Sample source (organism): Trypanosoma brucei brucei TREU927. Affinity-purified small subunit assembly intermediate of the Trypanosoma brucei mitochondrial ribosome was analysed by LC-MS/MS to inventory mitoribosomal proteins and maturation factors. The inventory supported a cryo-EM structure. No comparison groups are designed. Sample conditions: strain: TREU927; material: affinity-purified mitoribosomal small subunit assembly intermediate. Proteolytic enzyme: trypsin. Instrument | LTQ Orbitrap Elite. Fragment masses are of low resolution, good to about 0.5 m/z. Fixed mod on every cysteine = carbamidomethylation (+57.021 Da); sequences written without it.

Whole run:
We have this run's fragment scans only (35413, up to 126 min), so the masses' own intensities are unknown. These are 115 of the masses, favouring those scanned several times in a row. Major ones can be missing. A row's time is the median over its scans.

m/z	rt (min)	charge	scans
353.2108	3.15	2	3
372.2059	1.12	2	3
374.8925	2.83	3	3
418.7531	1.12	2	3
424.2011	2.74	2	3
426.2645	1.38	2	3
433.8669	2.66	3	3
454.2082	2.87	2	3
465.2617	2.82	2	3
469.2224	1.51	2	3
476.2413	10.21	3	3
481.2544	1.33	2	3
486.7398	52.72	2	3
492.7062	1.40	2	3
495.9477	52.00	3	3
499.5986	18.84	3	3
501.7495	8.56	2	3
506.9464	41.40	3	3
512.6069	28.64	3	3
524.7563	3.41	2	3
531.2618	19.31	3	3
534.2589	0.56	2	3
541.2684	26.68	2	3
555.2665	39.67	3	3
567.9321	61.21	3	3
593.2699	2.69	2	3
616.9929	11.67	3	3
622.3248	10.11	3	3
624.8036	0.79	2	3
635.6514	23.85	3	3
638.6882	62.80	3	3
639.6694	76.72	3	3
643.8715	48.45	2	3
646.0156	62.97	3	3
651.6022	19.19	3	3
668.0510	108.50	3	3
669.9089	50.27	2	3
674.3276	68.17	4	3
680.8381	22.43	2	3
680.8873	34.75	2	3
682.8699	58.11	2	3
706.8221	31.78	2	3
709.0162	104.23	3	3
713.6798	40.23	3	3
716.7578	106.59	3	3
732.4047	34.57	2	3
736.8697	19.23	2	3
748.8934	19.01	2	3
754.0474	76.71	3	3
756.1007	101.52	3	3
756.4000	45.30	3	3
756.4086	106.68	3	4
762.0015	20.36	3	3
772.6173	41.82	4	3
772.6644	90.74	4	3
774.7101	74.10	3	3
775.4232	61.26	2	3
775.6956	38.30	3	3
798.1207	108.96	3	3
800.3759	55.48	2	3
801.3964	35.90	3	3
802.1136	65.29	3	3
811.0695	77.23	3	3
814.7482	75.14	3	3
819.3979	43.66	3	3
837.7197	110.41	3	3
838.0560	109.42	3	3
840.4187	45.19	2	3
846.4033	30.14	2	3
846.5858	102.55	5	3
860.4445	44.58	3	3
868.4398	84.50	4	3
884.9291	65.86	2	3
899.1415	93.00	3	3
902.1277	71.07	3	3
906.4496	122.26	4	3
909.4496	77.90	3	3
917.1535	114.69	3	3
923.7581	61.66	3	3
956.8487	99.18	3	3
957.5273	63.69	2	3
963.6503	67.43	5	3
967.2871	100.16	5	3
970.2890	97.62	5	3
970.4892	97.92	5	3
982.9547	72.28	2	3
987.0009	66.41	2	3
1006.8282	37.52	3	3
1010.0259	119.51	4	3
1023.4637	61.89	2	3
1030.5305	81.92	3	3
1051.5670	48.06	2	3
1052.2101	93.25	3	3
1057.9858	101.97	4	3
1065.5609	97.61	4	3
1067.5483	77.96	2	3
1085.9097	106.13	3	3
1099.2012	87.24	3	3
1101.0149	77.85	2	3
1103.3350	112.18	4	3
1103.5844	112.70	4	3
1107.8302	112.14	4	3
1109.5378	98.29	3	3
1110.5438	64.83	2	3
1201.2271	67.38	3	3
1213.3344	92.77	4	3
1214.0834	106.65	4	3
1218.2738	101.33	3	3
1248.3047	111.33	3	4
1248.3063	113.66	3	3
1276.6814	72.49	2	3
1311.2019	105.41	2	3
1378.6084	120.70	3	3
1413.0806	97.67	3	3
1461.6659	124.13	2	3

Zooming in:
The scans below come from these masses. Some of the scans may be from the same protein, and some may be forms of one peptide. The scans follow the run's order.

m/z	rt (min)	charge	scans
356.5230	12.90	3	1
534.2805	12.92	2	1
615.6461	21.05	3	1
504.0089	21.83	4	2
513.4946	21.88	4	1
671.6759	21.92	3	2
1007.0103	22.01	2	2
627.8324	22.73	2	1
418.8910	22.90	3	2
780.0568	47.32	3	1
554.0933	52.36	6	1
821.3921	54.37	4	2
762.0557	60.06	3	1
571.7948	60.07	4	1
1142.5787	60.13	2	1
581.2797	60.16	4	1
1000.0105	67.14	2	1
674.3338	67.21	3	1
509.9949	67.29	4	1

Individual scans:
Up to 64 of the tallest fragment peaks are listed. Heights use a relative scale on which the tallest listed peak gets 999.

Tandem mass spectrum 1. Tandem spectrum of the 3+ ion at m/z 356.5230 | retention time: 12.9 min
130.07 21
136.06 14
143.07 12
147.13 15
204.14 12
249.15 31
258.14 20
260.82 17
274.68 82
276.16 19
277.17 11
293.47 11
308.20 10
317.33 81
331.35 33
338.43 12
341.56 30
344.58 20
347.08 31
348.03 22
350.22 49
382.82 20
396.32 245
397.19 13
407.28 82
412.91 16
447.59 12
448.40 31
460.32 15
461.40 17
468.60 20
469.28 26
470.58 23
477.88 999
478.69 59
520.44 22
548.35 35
Putative IDs: {"LYRDLMEK": 0.99}
Source protein: Uncharacterized protein (Tb10.70.7650, Q38CI0)
Assignments: 477.88 y7²⁺, 396.32 y6²⁺, 274.68 b4²⁺, 407.28 y3, 548.35 b4, 331.35 b5²⁺, 249.15 a2, 520.44 y4, 258.14 y2-H2O

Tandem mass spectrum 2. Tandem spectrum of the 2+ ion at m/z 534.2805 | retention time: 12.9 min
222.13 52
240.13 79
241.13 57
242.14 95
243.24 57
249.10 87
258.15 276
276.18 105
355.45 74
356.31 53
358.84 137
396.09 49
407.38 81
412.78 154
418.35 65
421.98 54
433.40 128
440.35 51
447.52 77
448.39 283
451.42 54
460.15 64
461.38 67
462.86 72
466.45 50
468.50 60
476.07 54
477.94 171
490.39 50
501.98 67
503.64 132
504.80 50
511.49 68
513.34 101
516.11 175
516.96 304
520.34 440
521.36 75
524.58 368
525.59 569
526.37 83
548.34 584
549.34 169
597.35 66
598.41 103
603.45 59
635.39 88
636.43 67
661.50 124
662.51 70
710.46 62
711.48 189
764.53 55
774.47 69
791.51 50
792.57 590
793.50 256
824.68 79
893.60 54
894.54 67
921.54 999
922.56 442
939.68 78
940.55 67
The same neutral mass as scan 1, in a different charge state and at about the same time. The peaks in common include that scan's b4, y3, y4 and y7²⁺.
Putative IDs: {"LYRDLMEK": 0.99}
Source protein: Uncharacterized protein (Tb10.70.7650, Q38CI0)
Assignments: 921.54 b7, 792.57 b6, 548.34 b4, 525.59 prec-H2O²⁺, 922.56 b7 13C, 520.34 y4, 258.15 y2-H2O, 793.50 b6 13C, 477.94 y7²⁺, 549.34 b4 13C, 433.40 b3, 661.50 b5, 276.18 y2, 635.39 y5, 249.10 a2, 407.38 y3, 521.36 y4 13C, 662.51 b5 13C, 764.53 a6, 791.51 y6

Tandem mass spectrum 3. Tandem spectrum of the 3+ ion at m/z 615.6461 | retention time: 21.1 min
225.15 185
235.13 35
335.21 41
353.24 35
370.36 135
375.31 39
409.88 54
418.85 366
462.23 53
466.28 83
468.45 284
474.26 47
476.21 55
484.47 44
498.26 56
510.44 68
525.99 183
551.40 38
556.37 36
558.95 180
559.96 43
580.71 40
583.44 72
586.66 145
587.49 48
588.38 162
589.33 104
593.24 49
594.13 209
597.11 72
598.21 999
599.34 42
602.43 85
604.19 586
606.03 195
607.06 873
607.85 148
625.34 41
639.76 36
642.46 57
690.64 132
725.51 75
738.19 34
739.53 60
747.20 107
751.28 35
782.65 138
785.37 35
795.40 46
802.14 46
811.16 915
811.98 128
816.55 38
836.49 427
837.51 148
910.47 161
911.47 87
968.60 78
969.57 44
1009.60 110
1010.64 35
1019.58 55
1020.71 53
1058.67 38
Putative IDs: {"SHGALTLDDVPHQEAVR": 0.99}
Source protein: Uncharacterized protein (Tb10.70.7650, Q38CI0)
Assignments: 811.16 y15²⁺, 836.49 y7, 418.85 y7²⁺, 468.45 y8²⁺, 225.15 b2, 525.99 y9²⁺, 910.47 b9, 837.51 y7 13C, 782.65 y14²⁺, 370.36 y6²⁺, 690.64 y12²⁺, 1009.60 b10, 747.20 y13²⁺, 911.47 b9 13C, 602.43 y5, 466.28 b5, 583.44 y10²⁺, 739.53 y6, 474.26 y4, 795.40 b8, 335.21 b4-H2O, 353.24 b4, 1010.64 b10 13C

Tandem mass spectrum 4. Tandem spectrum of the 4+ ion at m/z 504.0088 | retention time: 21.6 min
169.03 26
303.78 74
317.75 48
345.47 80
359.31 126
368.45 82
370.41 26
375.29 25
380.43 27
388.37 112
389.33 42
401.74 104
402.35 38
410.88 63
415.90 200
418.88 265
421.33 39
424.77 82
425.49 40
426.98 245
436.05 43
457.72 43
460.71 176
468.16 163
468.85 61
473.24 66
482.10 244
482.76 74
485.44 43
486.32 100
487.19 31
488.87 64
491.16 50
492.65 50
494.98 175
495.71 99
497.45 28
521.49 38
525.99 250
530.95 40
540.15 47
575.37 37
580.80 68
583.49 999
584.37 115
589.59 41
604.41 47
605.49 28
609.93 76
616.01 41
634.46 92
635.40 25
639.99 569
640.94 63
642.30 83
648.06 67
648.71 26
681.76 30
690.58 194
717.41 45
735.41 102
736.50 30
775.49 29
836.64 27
Compared with scan 3, the neutral mass is about 168.09 Da heavier. Shared peaks include that scan's y7, y7²⁺, y9²⁺, y10²⁺ and y12²⁺. Moved by the same mass: that scan's b4 to 521.49 (b6 here), b5 to 634.46 (b7 here).
Putative IDs: {"APSHGALTLDDVPHQEAVR": 0.99}
Source protein: Uncharacterized protein (Tb10.70.7650, Q38CI0)
Assignments: 583.49 y10²⁺, 639.99 y11²⁺, 418.88 y7²⁺, 525.99 y9²⁺, 415.90 b9-H2O²⁺, 690.58 y12²⁺, 460.71 y12³⁺, 735.41 b8, 634.46 b7, 368.45 b8²⁺, 424.77 b9²⁺, 589.59 b12²⁺, 521.49 b6, 736.50 b8 13C, 836.64 y7, 375.29 b4-H2O, 635.40 b7 13C

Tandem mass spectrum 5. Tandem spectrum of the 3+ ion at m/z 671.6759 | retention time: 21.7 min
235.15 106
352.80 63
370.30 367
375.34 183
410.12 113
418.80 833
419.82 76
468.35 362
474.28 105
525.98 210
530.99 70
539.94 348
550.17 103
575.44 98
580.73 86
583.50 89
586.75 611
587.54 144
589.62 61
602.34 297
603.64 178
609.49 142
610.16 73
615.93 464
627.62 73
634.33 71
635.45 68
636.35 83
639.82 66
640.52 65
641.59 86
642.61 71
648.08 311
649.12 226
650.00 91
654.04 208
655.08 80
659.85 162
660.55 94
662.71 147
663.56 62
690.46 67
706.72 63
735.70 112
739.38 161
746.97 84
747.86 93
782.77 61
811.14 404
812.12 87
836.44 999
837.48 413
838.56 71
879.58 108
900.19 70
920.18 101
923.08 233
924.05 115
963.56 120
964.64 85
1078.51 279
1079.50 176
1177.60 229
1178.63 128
Same neutral mass as scan 4, in a different charge state and at about the same time. Recurring here: scan 4's b7, b12²⁺, y7, y7²⁺, y9²⁺, y10²⁺, y11²⁺ and y12²⁺.
Putative IDs: {"APSHGALTLDDVPHQEAVR": 0.99}
Source protein: Uncharacterized protein (Tb10.70.7650, Q38CI0)
Assignments: 836.44 y7, 418.80 y7²⁺, 586.75 y16³⁺, 615.93 y17³⁺, 837.48 y7 13C, 811.14 y15²⁺, 370.30 y6²⁺, 468.35 y8²⁺, 539.94 b11²⁺, 648.08 y18³⁺, 602.34 y5, 1078.51 b11, 923.08 y17²⁺, 1177.60 b12, 525.98 y9²⁺, 1079.50 b11 13C, 739.38 y6, 1178.63 b12 13C, 963.56 b10, 879.58 y16²⁺, 474.28 y4, 920.18 b18²⁺, 583.50 y10²⁺, 964.64 b10 13C, 746.97 y13²⁺, 634.33 b7, 530.99 b11-H2O²⁺, 690.46 y12²⁺, 639.82 y11²⁺, 589.62 b12²⁺

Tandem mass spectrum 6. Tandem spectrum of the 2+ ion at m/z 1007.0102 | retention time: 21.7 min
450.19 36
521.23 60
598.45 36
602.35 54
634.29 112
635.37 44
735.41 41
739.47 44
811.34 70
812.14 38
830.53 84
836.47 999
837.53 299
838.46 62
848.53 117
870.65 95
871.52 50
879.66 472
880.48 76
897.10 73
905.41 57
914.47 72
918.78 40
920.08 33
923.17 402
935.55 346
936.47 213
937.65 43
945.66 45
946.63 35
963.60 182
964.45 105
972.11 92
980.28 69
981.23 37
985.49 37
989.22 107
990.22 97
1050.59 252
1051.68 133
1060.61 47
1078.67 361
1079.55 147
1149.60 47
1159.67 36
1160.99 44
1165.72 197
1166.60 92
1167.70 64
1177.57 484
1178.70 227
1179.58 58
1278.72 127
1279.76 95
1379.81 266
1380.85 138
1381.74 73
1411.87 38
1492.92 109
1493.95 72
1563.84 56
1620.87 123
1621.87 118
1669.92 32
Same neutral mass as scan 5, at another charge and at about the same time. Recurring here: scan 5's b10, b11, b12, y5, y6, y7, y16²⁺ and y17²⁺.
Putative IDs: {"APSHGALTLDDVPHQEAVR": 0.99}
Source protein: Uncharacterized protein (Tb10.70.7650, Q38CI0)
Assignments: 836.47 y7, 1177.57 b12, 879.66 y16²⁺, 923.17 y17²⁺, 1078.67 b11, 935.55 y8, 837.53 y7 13C, 1379.81 y12, 1050.59 y9, 1178.70 b12 13C, 936.47 y8 13C, 1165.72 y10, 963.60 b10, 1079.55 b11 13C, 1380.85 y12 13C, 1051.68 y9 13C, 1278.72 y11, 1620.87 y15, 1621.87 y15 13C, 848.53 b9, 634.29 b7, 1492.92 y13, 964.45 b10 13C, 870.65 b17²⁺ or y16-H2O²⁺, 1279.76 y11 13C, 1166.60 y10 13C, 830.53 b9-H2O, 1493.95 y13 13C, 521.23 b6, 1563.84 y14, 602.35 y5, 1060.61 b11-H2O, 1149.60 a12, 945.66 b10-H2O, 635.37 b7 13C, 739.47 y6, 735.41 b8, 1411.87 b14, 1159.67 b12-H2O, 450.19 b5

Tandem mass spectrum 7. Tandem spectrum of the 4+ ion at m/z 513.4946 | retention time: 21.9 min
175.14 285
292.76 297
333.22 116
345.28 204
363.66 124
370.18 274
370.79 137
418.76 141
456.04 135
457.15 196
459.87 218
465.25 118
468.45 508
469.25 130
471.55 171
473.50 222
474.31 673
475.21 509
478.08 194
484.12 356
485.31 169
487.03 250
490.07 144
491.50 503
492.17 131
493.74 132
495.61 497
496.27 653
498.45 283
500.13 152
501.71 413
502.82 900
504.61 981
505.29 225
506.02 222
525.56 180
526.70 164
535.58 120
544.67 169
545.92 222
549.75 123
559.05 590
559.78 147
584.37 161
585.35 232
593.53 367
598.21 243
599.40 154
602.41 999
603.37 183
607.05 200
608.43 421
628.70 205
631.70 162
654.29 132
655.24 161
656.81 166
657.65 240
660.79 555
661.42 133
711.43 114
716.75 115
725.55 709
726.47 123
Relative to scan 5, the neutral mass is about 37.94 Da heavier. The peaks in common include that scan's y4 and y8²⁺. Moved by the same mass, divided by the ion's charge: that scan's b11²⁺ to 559.05, b12²⁺ to 608.43, y18³⁺ to 660.79.
Putative IDs: {"APSHGALTLDDVPHQEAVR and a calcium ion in place of two protons (+37.947 Da), position not fixed by the fragments": 0.90}
Source protein: Uncharacterized protein (Tb10.70.7650, Q38CI0)
Assignments: 602.41 y5 or y10²⁺, 725.55 b14²⁺, 474.31 y4, 559.05 b11²⁺, 660.79 y18³⁺, 468.45 y8²⁺, 608.43 b12²⁺, 501.71 b10²⁺, 484.12 b14³⁺, 175.14 y1, 345.28 y3, 656.81 b13²⁺, 584.37 y5-H2O

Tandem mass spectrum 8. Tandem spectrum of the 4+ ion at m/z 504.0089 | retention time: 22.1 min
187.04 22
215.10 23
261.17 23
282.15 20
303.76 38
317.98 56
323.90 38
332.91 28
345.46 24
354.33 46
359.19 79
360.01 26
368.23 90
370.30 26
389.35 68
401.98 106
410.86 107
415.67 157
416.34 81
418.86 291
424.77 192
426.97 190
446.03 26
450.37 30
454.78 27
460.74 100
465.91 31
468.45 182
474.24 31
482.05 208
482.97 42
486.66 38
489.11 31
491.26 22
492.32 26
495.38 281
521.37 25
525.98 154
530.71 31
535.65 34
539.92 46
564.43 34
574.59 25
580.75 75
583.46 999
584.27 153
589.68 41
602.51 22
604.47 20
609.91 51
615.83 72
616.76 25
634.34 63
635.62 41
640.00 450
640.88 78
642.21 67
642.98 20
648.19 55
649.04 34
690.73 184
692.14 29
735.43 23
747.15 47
The same precursor as scan 4. The peaks in common include scan 4's b8²⁺, b9²⁺, y7²⁺, y9²⁺, y10²⁺, y11²⁺, y12²⁺ and y12³⁺.
Putative IDs: {"APSHGALTLDDVPHQEAVR": 0.99}
Source protein: Uncharacterized protein (Tb10.70.7650, Q38CI0)
Assignments: 583.46 y10²⁺, 640.00 y11²⁺, 418.86 y7²⁺, 424.77 b9²⁺, 426.97 y11³⁺, 690.73 y12²⁺, 468.45 y8²⁺, 415.67 b9-H2O²⁺, 525.98 y9²⁺, 460.74 y12³⁺, 368.23 b8²⁺, 634.34 b7, 474.24 y4, 521.37 b6, 735.43 b8

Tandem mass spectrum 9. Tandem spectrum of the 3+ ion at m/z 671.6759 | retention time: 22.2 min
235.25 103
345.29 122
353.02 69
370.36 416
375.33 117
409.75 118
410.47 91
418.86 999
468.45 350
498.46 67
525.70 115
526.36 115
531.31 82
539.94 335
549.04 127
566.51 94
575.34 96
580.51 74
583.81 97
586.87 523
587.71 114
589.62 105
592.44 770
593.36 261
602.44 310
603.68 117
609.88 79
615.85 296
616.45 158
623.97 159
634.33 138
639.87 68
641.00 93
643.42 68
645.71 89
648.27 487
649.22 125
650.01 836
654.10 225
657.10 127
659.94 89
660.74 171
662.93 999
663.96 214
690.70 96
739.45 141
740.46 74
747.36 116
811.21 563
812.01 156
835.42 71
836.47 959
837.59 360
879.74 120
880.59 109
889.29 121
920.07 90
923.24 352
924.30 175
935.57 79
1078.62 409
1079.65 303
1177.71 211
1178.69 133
Same precursor as scan 5. Recurring here: that scan's y12²⁺, y13²⁺, y15²⁺, y16²⁺, y16³⁺, y17²⁺, y17³⁺ and y18³⁺.
Putative IDs: {"APSHGALTLDDVPHQEAVR": 0.99}
Source protein: Uncharacterized protein (Tb10.70.7650, Q38CI0)
Assignments: 418.86 y7²⁺, 836.47 y7, 811.21 y15²⁺, 586.87 y16³⁺, 648.27 y18³⁺, 370.36 y6²⁺, 1078.62 b11, 837.59 y7 13C, 923.24 y17²⁺, 468.45 y8²⁺, 539.94 b11²⁺, 602.44 y5, 1079.65 b11 13C, 615.85 y17³⁺, 1177.71 b12, 616.45 b7-H2O, 739.45 y6, 634.33 b7, 1178.69 b12 13C, 345.29 y3, 879.74 y16²⁺, 375.33 b4-H2O, 747.36 y13²⁺, 589.62 b12²⁺, 690.70 y12²⁺, 920.07 b18²⁺, 935.57 y8, 609.88 y17-H2O³⁺, 580.51 b12-H2O²⁺, 740.46 y6 13C, 639.87 y11²⁺, 498.46 y13³⁺

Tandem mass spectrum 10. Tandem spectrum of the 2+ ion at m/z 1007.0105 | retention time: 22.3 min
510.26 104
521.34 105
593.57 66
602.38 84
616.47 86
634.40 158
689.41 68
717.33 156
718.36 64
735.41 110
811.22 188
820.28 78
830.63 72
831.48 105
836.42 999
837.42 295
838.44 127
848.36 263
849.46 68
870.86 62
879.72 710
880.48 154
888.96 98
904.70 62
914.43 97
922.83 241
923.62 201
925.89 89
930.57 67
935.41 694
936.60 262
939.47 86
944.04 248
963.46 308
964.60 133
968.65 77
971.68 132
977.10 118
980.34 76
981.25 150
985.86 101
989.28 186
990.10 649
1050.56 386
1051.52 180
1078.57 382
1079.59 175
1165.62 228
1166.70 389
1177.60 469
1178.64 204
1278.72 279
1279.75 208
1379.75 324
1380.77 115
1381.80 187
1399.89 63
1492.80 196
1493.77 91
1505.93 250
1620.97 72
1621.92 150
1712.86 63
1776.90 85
The same neutral mass as scan 8, at another charge and at about the same time. The peaks in common include that scan's b6, b7 and b8.
Putative IDs: {"APSHGALTLDDVPHQEAVR": 0.99}
Source protein: Uncharacterized protein (Tb10.70.7650, Q38CI0)
Assignments: 836.42 y7, 879.72 y16²⁺, 935.41 y8, 1177.60 b12, 1050.56 y9, 1078.57 b11, 1379.75 y12, 963.46 b10, 837.42 y7 13C, 1278.72 y11, 848.36 b9, 936.60 y8 13C, 1165.62 y10, 1279.75 y11 13C, 1178.64 b12 13C, 1492.80 y13, 811.22 y15²⁺, 1051.52 y9 13C, 1079.59 b11 13C, 634.40 b7, 717.33 b8-H2O, 964.60 b10 13C, 971.68 y18²⁺, 1380.77 y12 13C, 735.41 b8, 521.34 b6, 1493.77 y13 13C, 616.47 b7-H2O, 602.38 y5, 1620.97 y15, 830.63 b9-H2O, 849.46 b9 13C

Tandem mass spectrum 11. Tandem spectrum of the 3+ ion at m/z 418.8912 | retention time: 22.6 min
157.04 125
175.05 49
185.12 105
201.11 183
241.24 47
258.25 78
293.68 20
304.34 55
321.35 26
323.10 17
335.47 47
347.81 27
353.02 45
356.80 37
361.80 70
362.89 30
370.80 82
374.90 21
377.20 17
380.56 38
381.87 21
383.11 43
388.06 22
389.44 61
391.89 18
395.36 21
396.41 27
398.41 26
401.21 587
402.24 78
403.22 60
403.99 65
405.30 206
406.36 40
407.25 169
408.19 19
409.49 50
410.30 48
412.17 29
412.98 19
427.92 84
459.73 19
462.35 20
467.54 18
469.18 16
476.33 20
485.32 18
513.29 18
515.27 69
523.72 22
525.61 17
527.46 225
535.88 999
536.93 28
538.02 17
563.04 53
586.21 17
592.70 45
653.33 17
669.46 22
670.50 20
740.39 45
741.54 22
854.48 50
Putative IDs: {"ALFHLSANPER": 0.99}
Source protein: Uncharacterized protein (Tb10.70.7650, Q38CI0)
Assignments: 535.88 y9²⁺, 401.21 y3, 201.11 y3²⁺, 157.04 a2 or y1-H2O, 185.12 b2, 427.92 b8²⁺, 370.80 b7²⁺, 402.24 y3 13C, 515.27 y4, 854.48 b8, 175.05 y1, 740.39 b7, 669.46 b6, 741.54 b7 13C, 462.35 y8²⁺

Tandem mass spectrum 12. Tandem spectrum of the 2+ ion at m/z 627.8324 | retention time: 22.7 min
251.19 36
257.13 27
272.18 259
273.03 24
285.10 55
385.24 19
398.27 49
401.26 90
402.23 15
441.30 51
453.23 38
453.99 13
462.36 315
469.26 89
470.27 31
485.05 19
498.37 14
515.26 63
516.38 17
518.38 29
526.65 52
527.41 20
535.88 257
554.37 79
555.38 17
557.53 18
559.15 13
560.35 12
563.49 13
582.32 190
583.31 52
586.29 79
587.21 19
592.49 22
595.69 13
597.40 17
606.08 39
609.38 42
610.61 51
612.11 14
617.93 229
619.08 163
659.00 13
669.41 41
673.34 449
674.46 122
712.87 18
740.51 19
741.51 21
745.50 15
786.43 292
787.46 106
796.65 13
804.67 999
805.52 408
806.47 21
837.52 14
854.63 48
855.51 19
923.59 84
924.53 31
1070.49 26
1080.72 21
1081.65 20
Same neutral mass as scan 11, in a different charge state and at about the same time. Recurring here: that scan's b6, y3, y4, y8²⁺ and y9²⁺.
Putative IDs: {"ALFHLSANPER": 0.99}
Source protein: Uncharacterized protein (Tb10.70.7650, Q38CI0)
Assignments: 673.34 y6, 462.36 y8²⁺, 786.43 y7, 535.88 y9²⁺, 582.32 b5, 674.46 y6 13C, 787.46 y7 13C, 401.26 y3, 469.26 b4, 923.59 y8, 586.29 y5, 554.37 a5, 515.26 y4, 583.31 b5 13C, 441.30 a4, 669.41 b6, 924.53 y8 13C, 470.27 b4 13C, 1070.49 y9, 592.49 y10²⁺, 587.21 y5 13C, 516.38 y4 13C, 402.23 y3 13C

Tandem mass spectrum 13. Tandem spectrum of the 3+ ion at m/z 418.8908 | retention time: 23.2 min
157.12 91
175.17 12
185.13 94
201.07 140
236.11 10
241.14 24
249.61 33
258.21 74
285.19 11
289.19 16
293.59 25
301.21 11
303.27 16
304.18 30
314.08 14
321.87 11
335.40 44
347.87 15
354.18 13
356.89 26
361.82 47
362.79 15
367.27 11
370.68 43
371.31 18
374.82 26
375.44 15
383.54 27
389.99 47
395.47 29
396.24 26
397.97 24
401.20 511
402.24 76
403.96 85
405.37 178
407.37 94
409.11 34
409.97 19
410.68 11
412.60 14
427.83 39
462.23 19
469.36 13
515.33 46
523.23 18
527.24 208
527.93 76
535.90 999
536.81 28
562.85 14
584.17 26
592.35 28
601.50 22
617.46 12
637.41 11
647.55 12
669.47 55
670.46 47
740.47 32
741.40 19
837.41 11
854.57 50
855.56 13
Same neutral mass as scan 12, in a different charge state and at about the same time. Shared peaks include scan 12's b6, y3, y4, y9²⁺ and y10²⁺.
Putative IDs: {"ALFHLSANPER": 0.99}
Source protein: Uncharacterized protein (Tb10.70.7650, Q38CI0)
Assignments: 535.90 y9²⁺, 401.20 y3, 527.24 y9-NH3²⁺ or y9-H2O²⁺, 201.07 y3²⁺, 185.13 b2, 157.12 y1-H2O or a2, 402.24 y3 13C, 258.21 y4²⁺, 669.47 b6, 854.57 b8, 515.33 y4, 335.40 b6²⁺, 370.68 b7²⁺, 427.83 b8²⁺, 740.47 b7, 304.18 y2, 592.35 y10²⁺, 741.40 b7 13C, 855.56 b8 13C

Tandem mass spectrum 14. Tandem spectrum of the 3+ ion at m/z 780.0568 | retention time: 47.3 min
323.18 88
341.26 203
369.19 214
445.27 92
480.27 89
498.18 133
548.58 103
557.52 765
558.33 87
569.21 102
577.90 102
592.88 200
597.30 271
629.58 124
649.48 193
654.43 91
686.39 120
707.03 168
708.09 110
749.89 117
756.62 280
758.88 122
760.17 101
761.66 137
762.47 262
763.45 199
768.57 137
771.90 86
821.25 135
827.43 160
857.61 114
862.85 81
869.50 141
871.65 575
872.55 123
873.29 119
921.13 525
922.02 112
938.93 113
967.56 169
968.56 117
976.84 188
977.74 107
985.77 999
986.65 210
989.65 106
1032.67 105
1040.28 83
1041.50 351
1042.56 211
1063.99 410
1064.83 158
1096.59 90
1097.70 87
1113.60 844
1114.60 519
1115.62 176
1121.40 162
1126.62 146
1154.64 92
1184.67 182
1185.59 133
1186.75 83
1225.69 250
Putative IDs: {"PDGVEVTEVDIAPFNTHEQIK": 0.99}
Source protein: Uncharacterized protein (Tb10.70.7650, Q38CI0)
Assignments: 985.77 y17²⁺, 1113.60 y9, 557.52 y9²⁺, 871.65 y15²⁺, 921.13 y16²⁺, 1114.60 y9 13C, 1063.99 y19²⁺, 1041.50 b10, 756.62 y13²⁺, 597.30 b6, 1225.69 b12, 369.19 b4, 1042.56 b10 13C, 592.88 y10²⁺, 649.48 y11²⁺, 1184.67 y10, 707.03 y12²⁺, 1121.40 y20²⁺, 827.43 b8, 869.50 y7, 821.25 y14²⁺, 1185.59 y10 13C, 498.18 b5, 577.90 b11²⁺, 1154.64 b11, 654.43 y5, 1096.59 b20²⁺ or y9-NH3, 480.27 b5-H2O, 1040.28 b19²⁺

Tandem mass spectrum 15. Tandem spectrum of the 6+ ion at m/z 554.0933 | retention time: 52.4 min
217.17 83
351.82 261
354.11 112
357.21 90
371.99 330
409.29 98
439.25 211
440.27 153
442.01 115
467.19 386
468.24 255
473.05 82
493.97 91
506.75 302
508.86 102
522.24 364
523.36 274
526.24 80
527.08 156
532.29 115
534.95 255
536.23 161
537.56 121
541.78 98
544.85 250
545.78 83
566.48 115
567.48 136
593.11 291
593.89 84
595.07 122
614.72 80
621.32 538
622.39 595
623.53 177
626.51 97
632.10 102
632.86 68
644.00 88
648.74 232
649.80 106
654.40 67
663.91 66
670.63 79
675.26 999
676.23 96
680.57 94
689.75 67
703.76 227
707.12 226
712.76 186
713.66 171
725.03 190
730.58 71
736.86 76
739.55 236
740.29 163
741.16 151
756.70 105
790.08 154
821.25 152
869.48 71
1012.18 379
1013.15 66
Compared with scan 14, the neutral mass is about 981.37 Da heavier. Shared peaks include that scan's y5, y7 and y14²⁺.
Putative IDs: {"FAHNPYVDPDGVEVTEVDIAPFNTHEQIK plus a calcium ion in place of two protons (+37.947 Da), site not determined": 0.90}
Source protein: Uncharacterized protein (Tb10.70.7650, Q38CI0)
Assignments: 1012.18 b18²⁺, 740.29 b13²⁺, 790.08 b14²⁺, 821.25 y14²⁺, 508.86 y8²⁺, 626.51 b11²⁺, 869.48 y7, 654.40 y5

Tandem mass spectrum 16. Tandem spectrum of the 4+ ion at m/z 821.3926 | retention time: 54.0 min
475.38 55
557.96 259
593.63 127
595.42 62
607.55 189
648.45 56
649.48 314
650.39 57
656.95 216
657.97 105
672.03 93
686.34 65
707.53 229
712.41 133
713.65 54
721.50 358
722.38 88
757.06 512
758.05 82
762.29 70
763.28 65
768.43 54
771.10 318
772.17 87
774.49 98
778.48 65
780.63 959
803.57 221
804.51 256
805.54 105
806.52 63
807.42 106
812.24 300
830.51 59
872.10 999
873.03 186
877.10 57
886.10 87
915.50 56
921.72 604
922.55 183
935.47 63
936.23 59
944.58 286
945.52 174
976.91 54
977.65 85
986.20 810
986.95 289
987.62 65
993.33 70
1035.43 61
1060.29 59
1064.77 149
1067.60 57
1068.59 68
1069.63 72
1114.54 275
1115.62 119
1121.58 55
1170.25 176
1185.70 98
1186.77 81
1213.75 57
Compared with scan 15, this peptide measures about 36.97 Da lighter. Moved by the same mass, divided by the ion's charge: scan 15's b11²⁺ to 607.55, b13²⁺ to 721.50, b14²⁺ to 771.10.
Putative IDs: {"FAHNPYVDPDGVEVTEVDIAPFN(+0.98)THEQIK": 0.60, "FAHNPYVDPDGVEVTEVDIAPFNTHEQ(+0.98)IK": 0.25}
These differ only in where the modification sits.
Source protein: Uncharacterized protein (Tb10.70.7650, Q38CI0)
Assignments for the leading candidate: 872.10 y15²⁺, 780.63 y21³⁺, 986.20 y17²⁺, 921.72 y16²⁺, 757.06 y13²⁺, 721.50 b13²⁺, 771.10 b14²⁺, 944.58 b8, 1114.54 y9, 557.96 y9²⁺, 707.53 y12²⁺, 656.95 b12²⁺, 607.55 b11²⁺, 1170.25 y21²⁺, 945.52 b8 13C, 712.41 b6-H2O or b13-H2O²⁺, 1115.62 y9 13C, 1185.70 y10, 886.10 b16²⁺, 1186.77 y10 13C, 935.47 b17²⁺, 1035.43 y18²⁺, 1121.58 y20²⁺

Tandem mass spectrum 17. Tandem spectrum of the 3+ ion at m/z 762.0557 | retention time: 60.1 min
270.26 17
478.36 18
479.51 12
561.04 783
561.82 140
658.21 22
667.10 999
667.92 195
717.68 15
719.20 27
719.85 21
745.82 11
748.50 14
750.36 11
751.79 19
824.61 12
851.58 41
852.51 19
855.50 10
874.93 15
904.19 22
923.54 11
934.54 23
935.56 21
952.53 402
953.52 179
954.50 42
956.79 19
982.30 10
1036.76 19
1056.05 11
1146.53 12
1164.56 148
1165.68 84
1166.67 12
Putative IDs: {"ERYGAFIDPDLRPFEGVFR": 0.90}
Source protein: Uncharacterized protein (Tb10.70.7650, Q38CI0)
Assignments: 667.10 y11²⁺, 561.04 y9²⁺, 952.53 b8, 953.52 b8 13C, 1164.56 b10, 1165.68 b10 13C, 851.58 y7, 719.20 y18³⁺, 934.54 b8-H2O, 904.19 b15²⁺, 852.51 y7 13C

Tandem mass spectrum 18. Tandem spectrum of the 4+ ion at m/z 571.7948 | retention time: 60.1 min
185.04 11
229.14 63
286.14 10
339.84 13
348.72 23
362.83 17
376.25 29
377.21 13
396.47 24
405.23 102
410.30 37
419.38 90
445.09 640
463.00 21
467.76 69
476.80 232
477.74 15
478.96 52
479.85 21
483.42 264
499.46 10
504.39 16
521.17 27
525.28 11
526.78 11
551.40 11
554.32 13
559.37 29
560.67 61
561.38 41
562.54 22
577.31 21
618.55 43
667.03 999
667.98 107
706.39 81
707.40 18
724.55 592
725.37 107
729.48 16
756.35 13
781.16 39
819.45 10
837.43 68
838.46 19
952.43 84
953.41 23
Putative IDs: {"ERYGAFIDPDLRPFEGVFR": 0.99}
Source protein: Uncharacterized protein (Tb10.70.7650, Q38CI0)
Assignments: 667.03 y11²⁺, 445.09 y11³⁺, 724.55 y12²⁺, 483.42 y12³⁺, 476.80 b8²⁺, 419.38 b7²⁺, 952.43 b8, 706.39 b6-H2O, 837.43 b7, 618.55 y10²⁺, 781.16 y13²⁺, 559.37 b5-H2O, 521.17 y13³⁺, 953.41 b8 13C, 577.31 b5, 838.46 b7 13C, 707.40 b6-H2O 13C

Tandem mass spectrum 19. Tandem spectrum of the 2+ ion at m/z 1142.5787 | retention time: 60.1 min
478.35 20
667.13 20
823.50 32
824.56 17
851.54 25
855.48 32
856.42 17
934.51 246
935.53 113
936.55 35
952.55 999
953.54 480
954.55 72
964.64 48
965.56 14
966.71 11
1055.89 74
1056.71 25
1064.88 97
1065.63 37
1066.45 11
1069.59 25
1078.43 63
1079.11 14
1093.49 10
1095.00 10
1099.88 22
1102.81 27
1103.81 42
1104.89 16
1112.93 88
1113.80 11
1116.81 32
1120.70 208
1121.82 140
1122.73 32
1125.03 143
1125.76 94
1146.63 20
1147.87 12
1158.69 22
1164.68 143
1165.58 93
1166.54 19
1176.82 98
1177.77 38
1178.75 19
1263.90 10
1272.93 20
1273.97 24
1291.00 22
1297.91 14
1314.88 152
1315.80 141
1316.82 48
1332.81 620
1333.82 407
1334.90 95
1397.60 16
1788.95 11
Same neutral mass as scan 17, in a different charge state and at about the same time. The peaks in common include scan 17's b8, b10 and y7.
Putative IDs: {"ERYGAFIDPDLRPFEGVFR": 0.90}
Source protein: Uncharacterized protein (Tb10.70.7650, Q38CI0)
Assignments: 952.55 b8, 1332.81 y11, 953.54 b8 13C, 1333.82 y11 13C, 934.51 b8-H2O, 1120.70 y9, 1314.88 y11-H2O, 1164.68 b10, 1315.80 y11-H2O 13C, 1121.82 y9 13C, 1165.58 b10 13C, 1078.43 y18²⁺, 1103.81 y9-NH3, 1102.81 y9-H2O, 851.54 y7, 1146.63 b10-H2O, 1104.89 y9-NH3 13C, 1788.95 b15-H2O

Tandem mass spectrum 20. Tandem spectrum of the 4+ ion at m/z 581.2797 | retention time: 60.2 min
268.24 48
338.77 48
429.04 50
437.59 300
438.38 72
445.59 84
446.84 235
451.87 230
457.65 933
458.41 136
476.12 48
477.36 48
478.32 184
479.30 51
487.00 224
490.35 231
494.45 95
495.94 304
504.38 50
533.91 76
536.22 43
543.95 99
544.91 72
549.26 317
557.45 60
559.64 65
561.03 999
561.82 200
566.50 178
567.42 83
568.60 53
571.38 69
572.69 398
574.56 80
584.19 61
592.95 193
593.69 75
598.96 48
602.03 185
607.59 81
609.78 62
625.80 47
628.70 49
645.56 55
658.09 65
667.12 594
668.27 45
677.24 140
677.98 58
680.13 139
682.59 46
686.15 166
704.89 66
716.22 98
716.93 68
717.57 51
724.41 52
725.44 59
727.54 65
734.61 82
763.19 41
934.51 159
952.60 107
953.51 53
Putative IDs: none found

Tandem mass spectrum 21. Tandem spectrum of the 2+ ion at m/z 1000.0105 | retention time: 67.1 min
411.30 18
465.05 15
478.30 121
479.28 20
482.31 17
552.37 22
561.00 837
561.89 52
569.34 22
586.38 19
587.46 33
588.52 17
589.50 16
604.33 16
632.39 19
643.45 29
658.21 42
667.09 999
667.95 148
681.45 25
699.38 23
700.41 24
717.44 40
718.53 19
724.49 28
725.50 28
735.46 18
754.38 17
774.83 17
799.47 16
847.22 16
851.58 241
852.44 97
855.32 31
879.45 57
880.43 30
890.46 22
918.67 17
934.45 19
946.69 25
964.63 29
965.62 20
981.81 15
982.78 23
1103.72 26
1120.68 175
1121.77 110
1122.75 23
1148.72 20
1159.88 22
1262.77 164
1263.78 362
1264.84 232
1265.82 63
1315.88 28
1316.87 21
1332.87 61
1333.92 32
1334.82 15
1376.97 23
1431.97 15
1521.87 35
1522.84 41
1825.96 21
Relative to scan 19, this peptide measures about 285.14 Da lighter. The peaks in common include scan 19's y7, y9 and y11. Shifted by that mass: that scan's b10 to 879.45 (b8 here).
Putative IDs: {"YGAFIDPDLRPFEGVFR": 0.99}
Source protein: Uncharacterized protein (Tb10.70.7650, Q38CI0)
Assignments: 667.09 y11²⁺, 561.00 y9²⁺, 851.58 y7, 1120.68 y9, 478.30 y4, 1121.77 y9 13C, 852.44 y7 13C, 1332.87 y11, 879.45 b8, 1522.84 b13 13C, 1521.87 b13, 1333.92 y11 13C, 880.43 b8 13C, 964.63 a9, 1315.88 y11-NH3, 724.49 y12²⁺, 1103.72 y9-NH3, 552.37 b5, 1316.87 y11-NH3 13C, 479.28 y4 13C, 1148.72 b10

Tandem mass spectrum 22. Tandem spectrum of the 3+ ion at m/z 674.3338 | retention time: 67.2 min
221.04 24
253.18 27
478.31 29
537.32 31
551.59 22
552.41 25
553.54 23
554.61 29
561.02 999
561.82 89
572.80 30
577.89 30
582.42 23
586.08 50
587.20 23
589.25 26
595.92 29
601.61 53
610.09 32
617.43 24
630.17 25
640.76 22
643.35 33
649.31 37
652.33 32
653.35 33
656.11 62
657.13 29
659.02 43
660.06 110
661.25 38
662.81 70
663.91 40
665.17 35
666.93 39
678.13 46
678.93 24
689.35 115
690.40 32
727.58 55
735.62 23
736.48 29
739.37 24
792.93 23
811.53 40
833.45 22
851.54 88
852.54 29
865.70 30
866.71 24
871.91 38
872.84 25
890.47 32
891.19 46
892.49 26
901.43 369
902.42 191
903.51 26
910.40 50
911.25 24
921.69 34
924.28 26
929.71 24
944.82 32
Against scan 21, this peptide measures about 21.97 Da heavier. The peaks in common include scan 21's y4, y7 and y9²⁺.
Putative IDs: {"YGAFIDPDLRPFEGVFR and a sodium ion in place of a proton (+21.982 Da), position not fixed by the fragments": 0.90}
Source protein: Uncharacterized protein (Tb10.70.7650, Q38CI0)
Assignments: 561.02 y9²⁺, 901.43 b8 or y15²⁺, 689.35 b6, 851.54 y7, 690.40 b6 13C, 852.54 y7 13C, 478.31 y4, 221.04 b2

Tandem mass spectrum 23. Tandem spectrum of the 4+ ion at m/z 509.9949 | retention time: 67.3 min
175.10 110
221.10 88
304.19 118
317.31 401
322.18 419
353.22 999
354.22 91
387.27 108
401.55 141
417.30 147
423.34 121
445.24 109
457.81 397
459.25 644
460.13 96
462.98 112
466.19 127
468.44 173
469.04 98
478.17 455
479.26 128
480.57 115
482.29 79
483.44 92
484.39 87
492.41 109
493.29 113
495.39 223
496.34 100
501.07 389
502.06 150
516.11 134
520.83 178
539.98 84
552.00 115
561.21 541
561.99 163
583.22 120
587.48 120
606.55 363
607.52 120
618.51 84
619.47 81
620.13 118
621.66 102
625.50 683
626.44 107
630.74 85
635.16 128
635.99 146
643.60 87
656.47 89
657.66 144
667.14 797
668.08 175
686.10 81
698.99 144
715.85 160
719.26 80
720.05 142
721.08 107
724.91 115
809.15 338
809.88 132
Compared with scan 21, this peptide measures about 37.94 Da heavier. Shared peaks include that scan's y4, y9²⁺ and y11²⁺.
Putative IDs: {"YGAFIDPDLRPFEGVFR, carrying a calcium ion in place of two protons (+37.947 Da) at an undetermined site": 0.90}
Source protein: Uncharacterized protein (Tb10.70.7650, Q38CI0)
Assignments: 667.14 y11²⁺, 625.50 y16³⁺, 459.25 b8²⁺, 561.21 y9²⁺, 478.17 y4, 322.18 y2, 606.55 y15³⁺, 809.15 b14²⁺, 715.85 b12²⁺, 479.26 y4 13C, 304.19 y2-H2O or y5²⁺, 175.10 y1, 221.10 b2, 618.51 y10²⁺

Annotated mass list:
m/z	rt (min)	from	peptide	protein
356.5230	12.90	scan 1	LYRDLMEK	Uncharacterized protein (Q38CI0)
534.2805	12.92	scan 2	LYRDLMEK	Uncharacterized protein (Q38CI0)
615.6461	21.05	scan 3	SHGALTLDDVPHQEAVR	Uncharacterized protein (Q38CI0)
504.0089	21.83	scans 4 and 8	APSHGALTLDDVPHQEAVR	Uncharacterized protein (Q38CI0)
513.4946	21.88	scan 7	APSHGALTLDDVPHQEAVR and a calcium ion in place of two protons (+37.947 Da), position not fixed by the fragments	Uncharacterized protein (Q38CI0)
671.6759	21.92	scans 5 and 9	APSHGALTLDDVPHQEAVR	Uncharacterized protein (Q38CI0)
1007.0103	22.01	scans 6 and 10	APSHGALTLDDVPHQEAVR	Uncharacterized protein (Q38CI0)
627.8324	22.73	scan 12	ALFHLSANPER	Uncharacterized protein (Q38CI0)
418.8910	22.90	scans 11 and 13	ALFHLSANPER	Uncharacterized protein (Q38CI0)
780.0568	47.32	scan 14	PDGVEVTEVDIAPFNTHEQIK	Uncharacterized protein (Q38CI0)
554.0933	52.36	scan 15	FAHNPYVDPDGVEVTEVDIAPFNTHEQIK + a calcium ion in place of two protons (+37.947 Da) (site open)	Uncharacterized protein (Q38CI0)
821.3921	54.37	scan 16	FAHNPYVDPDGVEVTEVDIAPFN(+0.98)THEQIK (site uncertain)	Uncharacterized protein (Q38CI0)
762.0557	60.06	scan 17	ERYGAFIDPDLRPFEGVFR	Uncharacterized protein (Q38CI0)
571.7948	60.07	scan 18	ERYGAFIDPDLRPFEGVFR	Uncharacterized protein (Q38CI0)
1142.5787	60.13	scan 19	ERYGAFIDPDLRPFEGVFR	Uncharacterized protein (Q38CI0)
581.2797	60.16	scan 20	no label	-
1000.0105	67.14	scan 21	YGAFIDPDLRPFEGVFR	Uncharacterized protein (Q38CI0)
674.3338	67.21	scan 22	YGAFIDPDLRPFEGVFR with a sodium ion in place of a proton (+21.982 Da) (unlocalised)	Uncharacterized protein (Q38CI0)
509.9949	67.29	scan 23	YGAFIDPDLRPFEGVFR and a calcium ion in place of two protons (+37.947 Da), position not fixed by the fragments	Uncharacterized protein (Q38CI0)

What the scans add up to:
- Scans 1, 2, 3, 4, 5, 6, 7, 8, 9, 10, 11, 12, 13, 14, 15, 16, 17, 18, 19, 21, 22 and 23: 8 peptides of Uncharacterized protein (Tb10.70.7650, Q38CI0). These scans cover residues 216-290 and 310-320 of its 541 residues.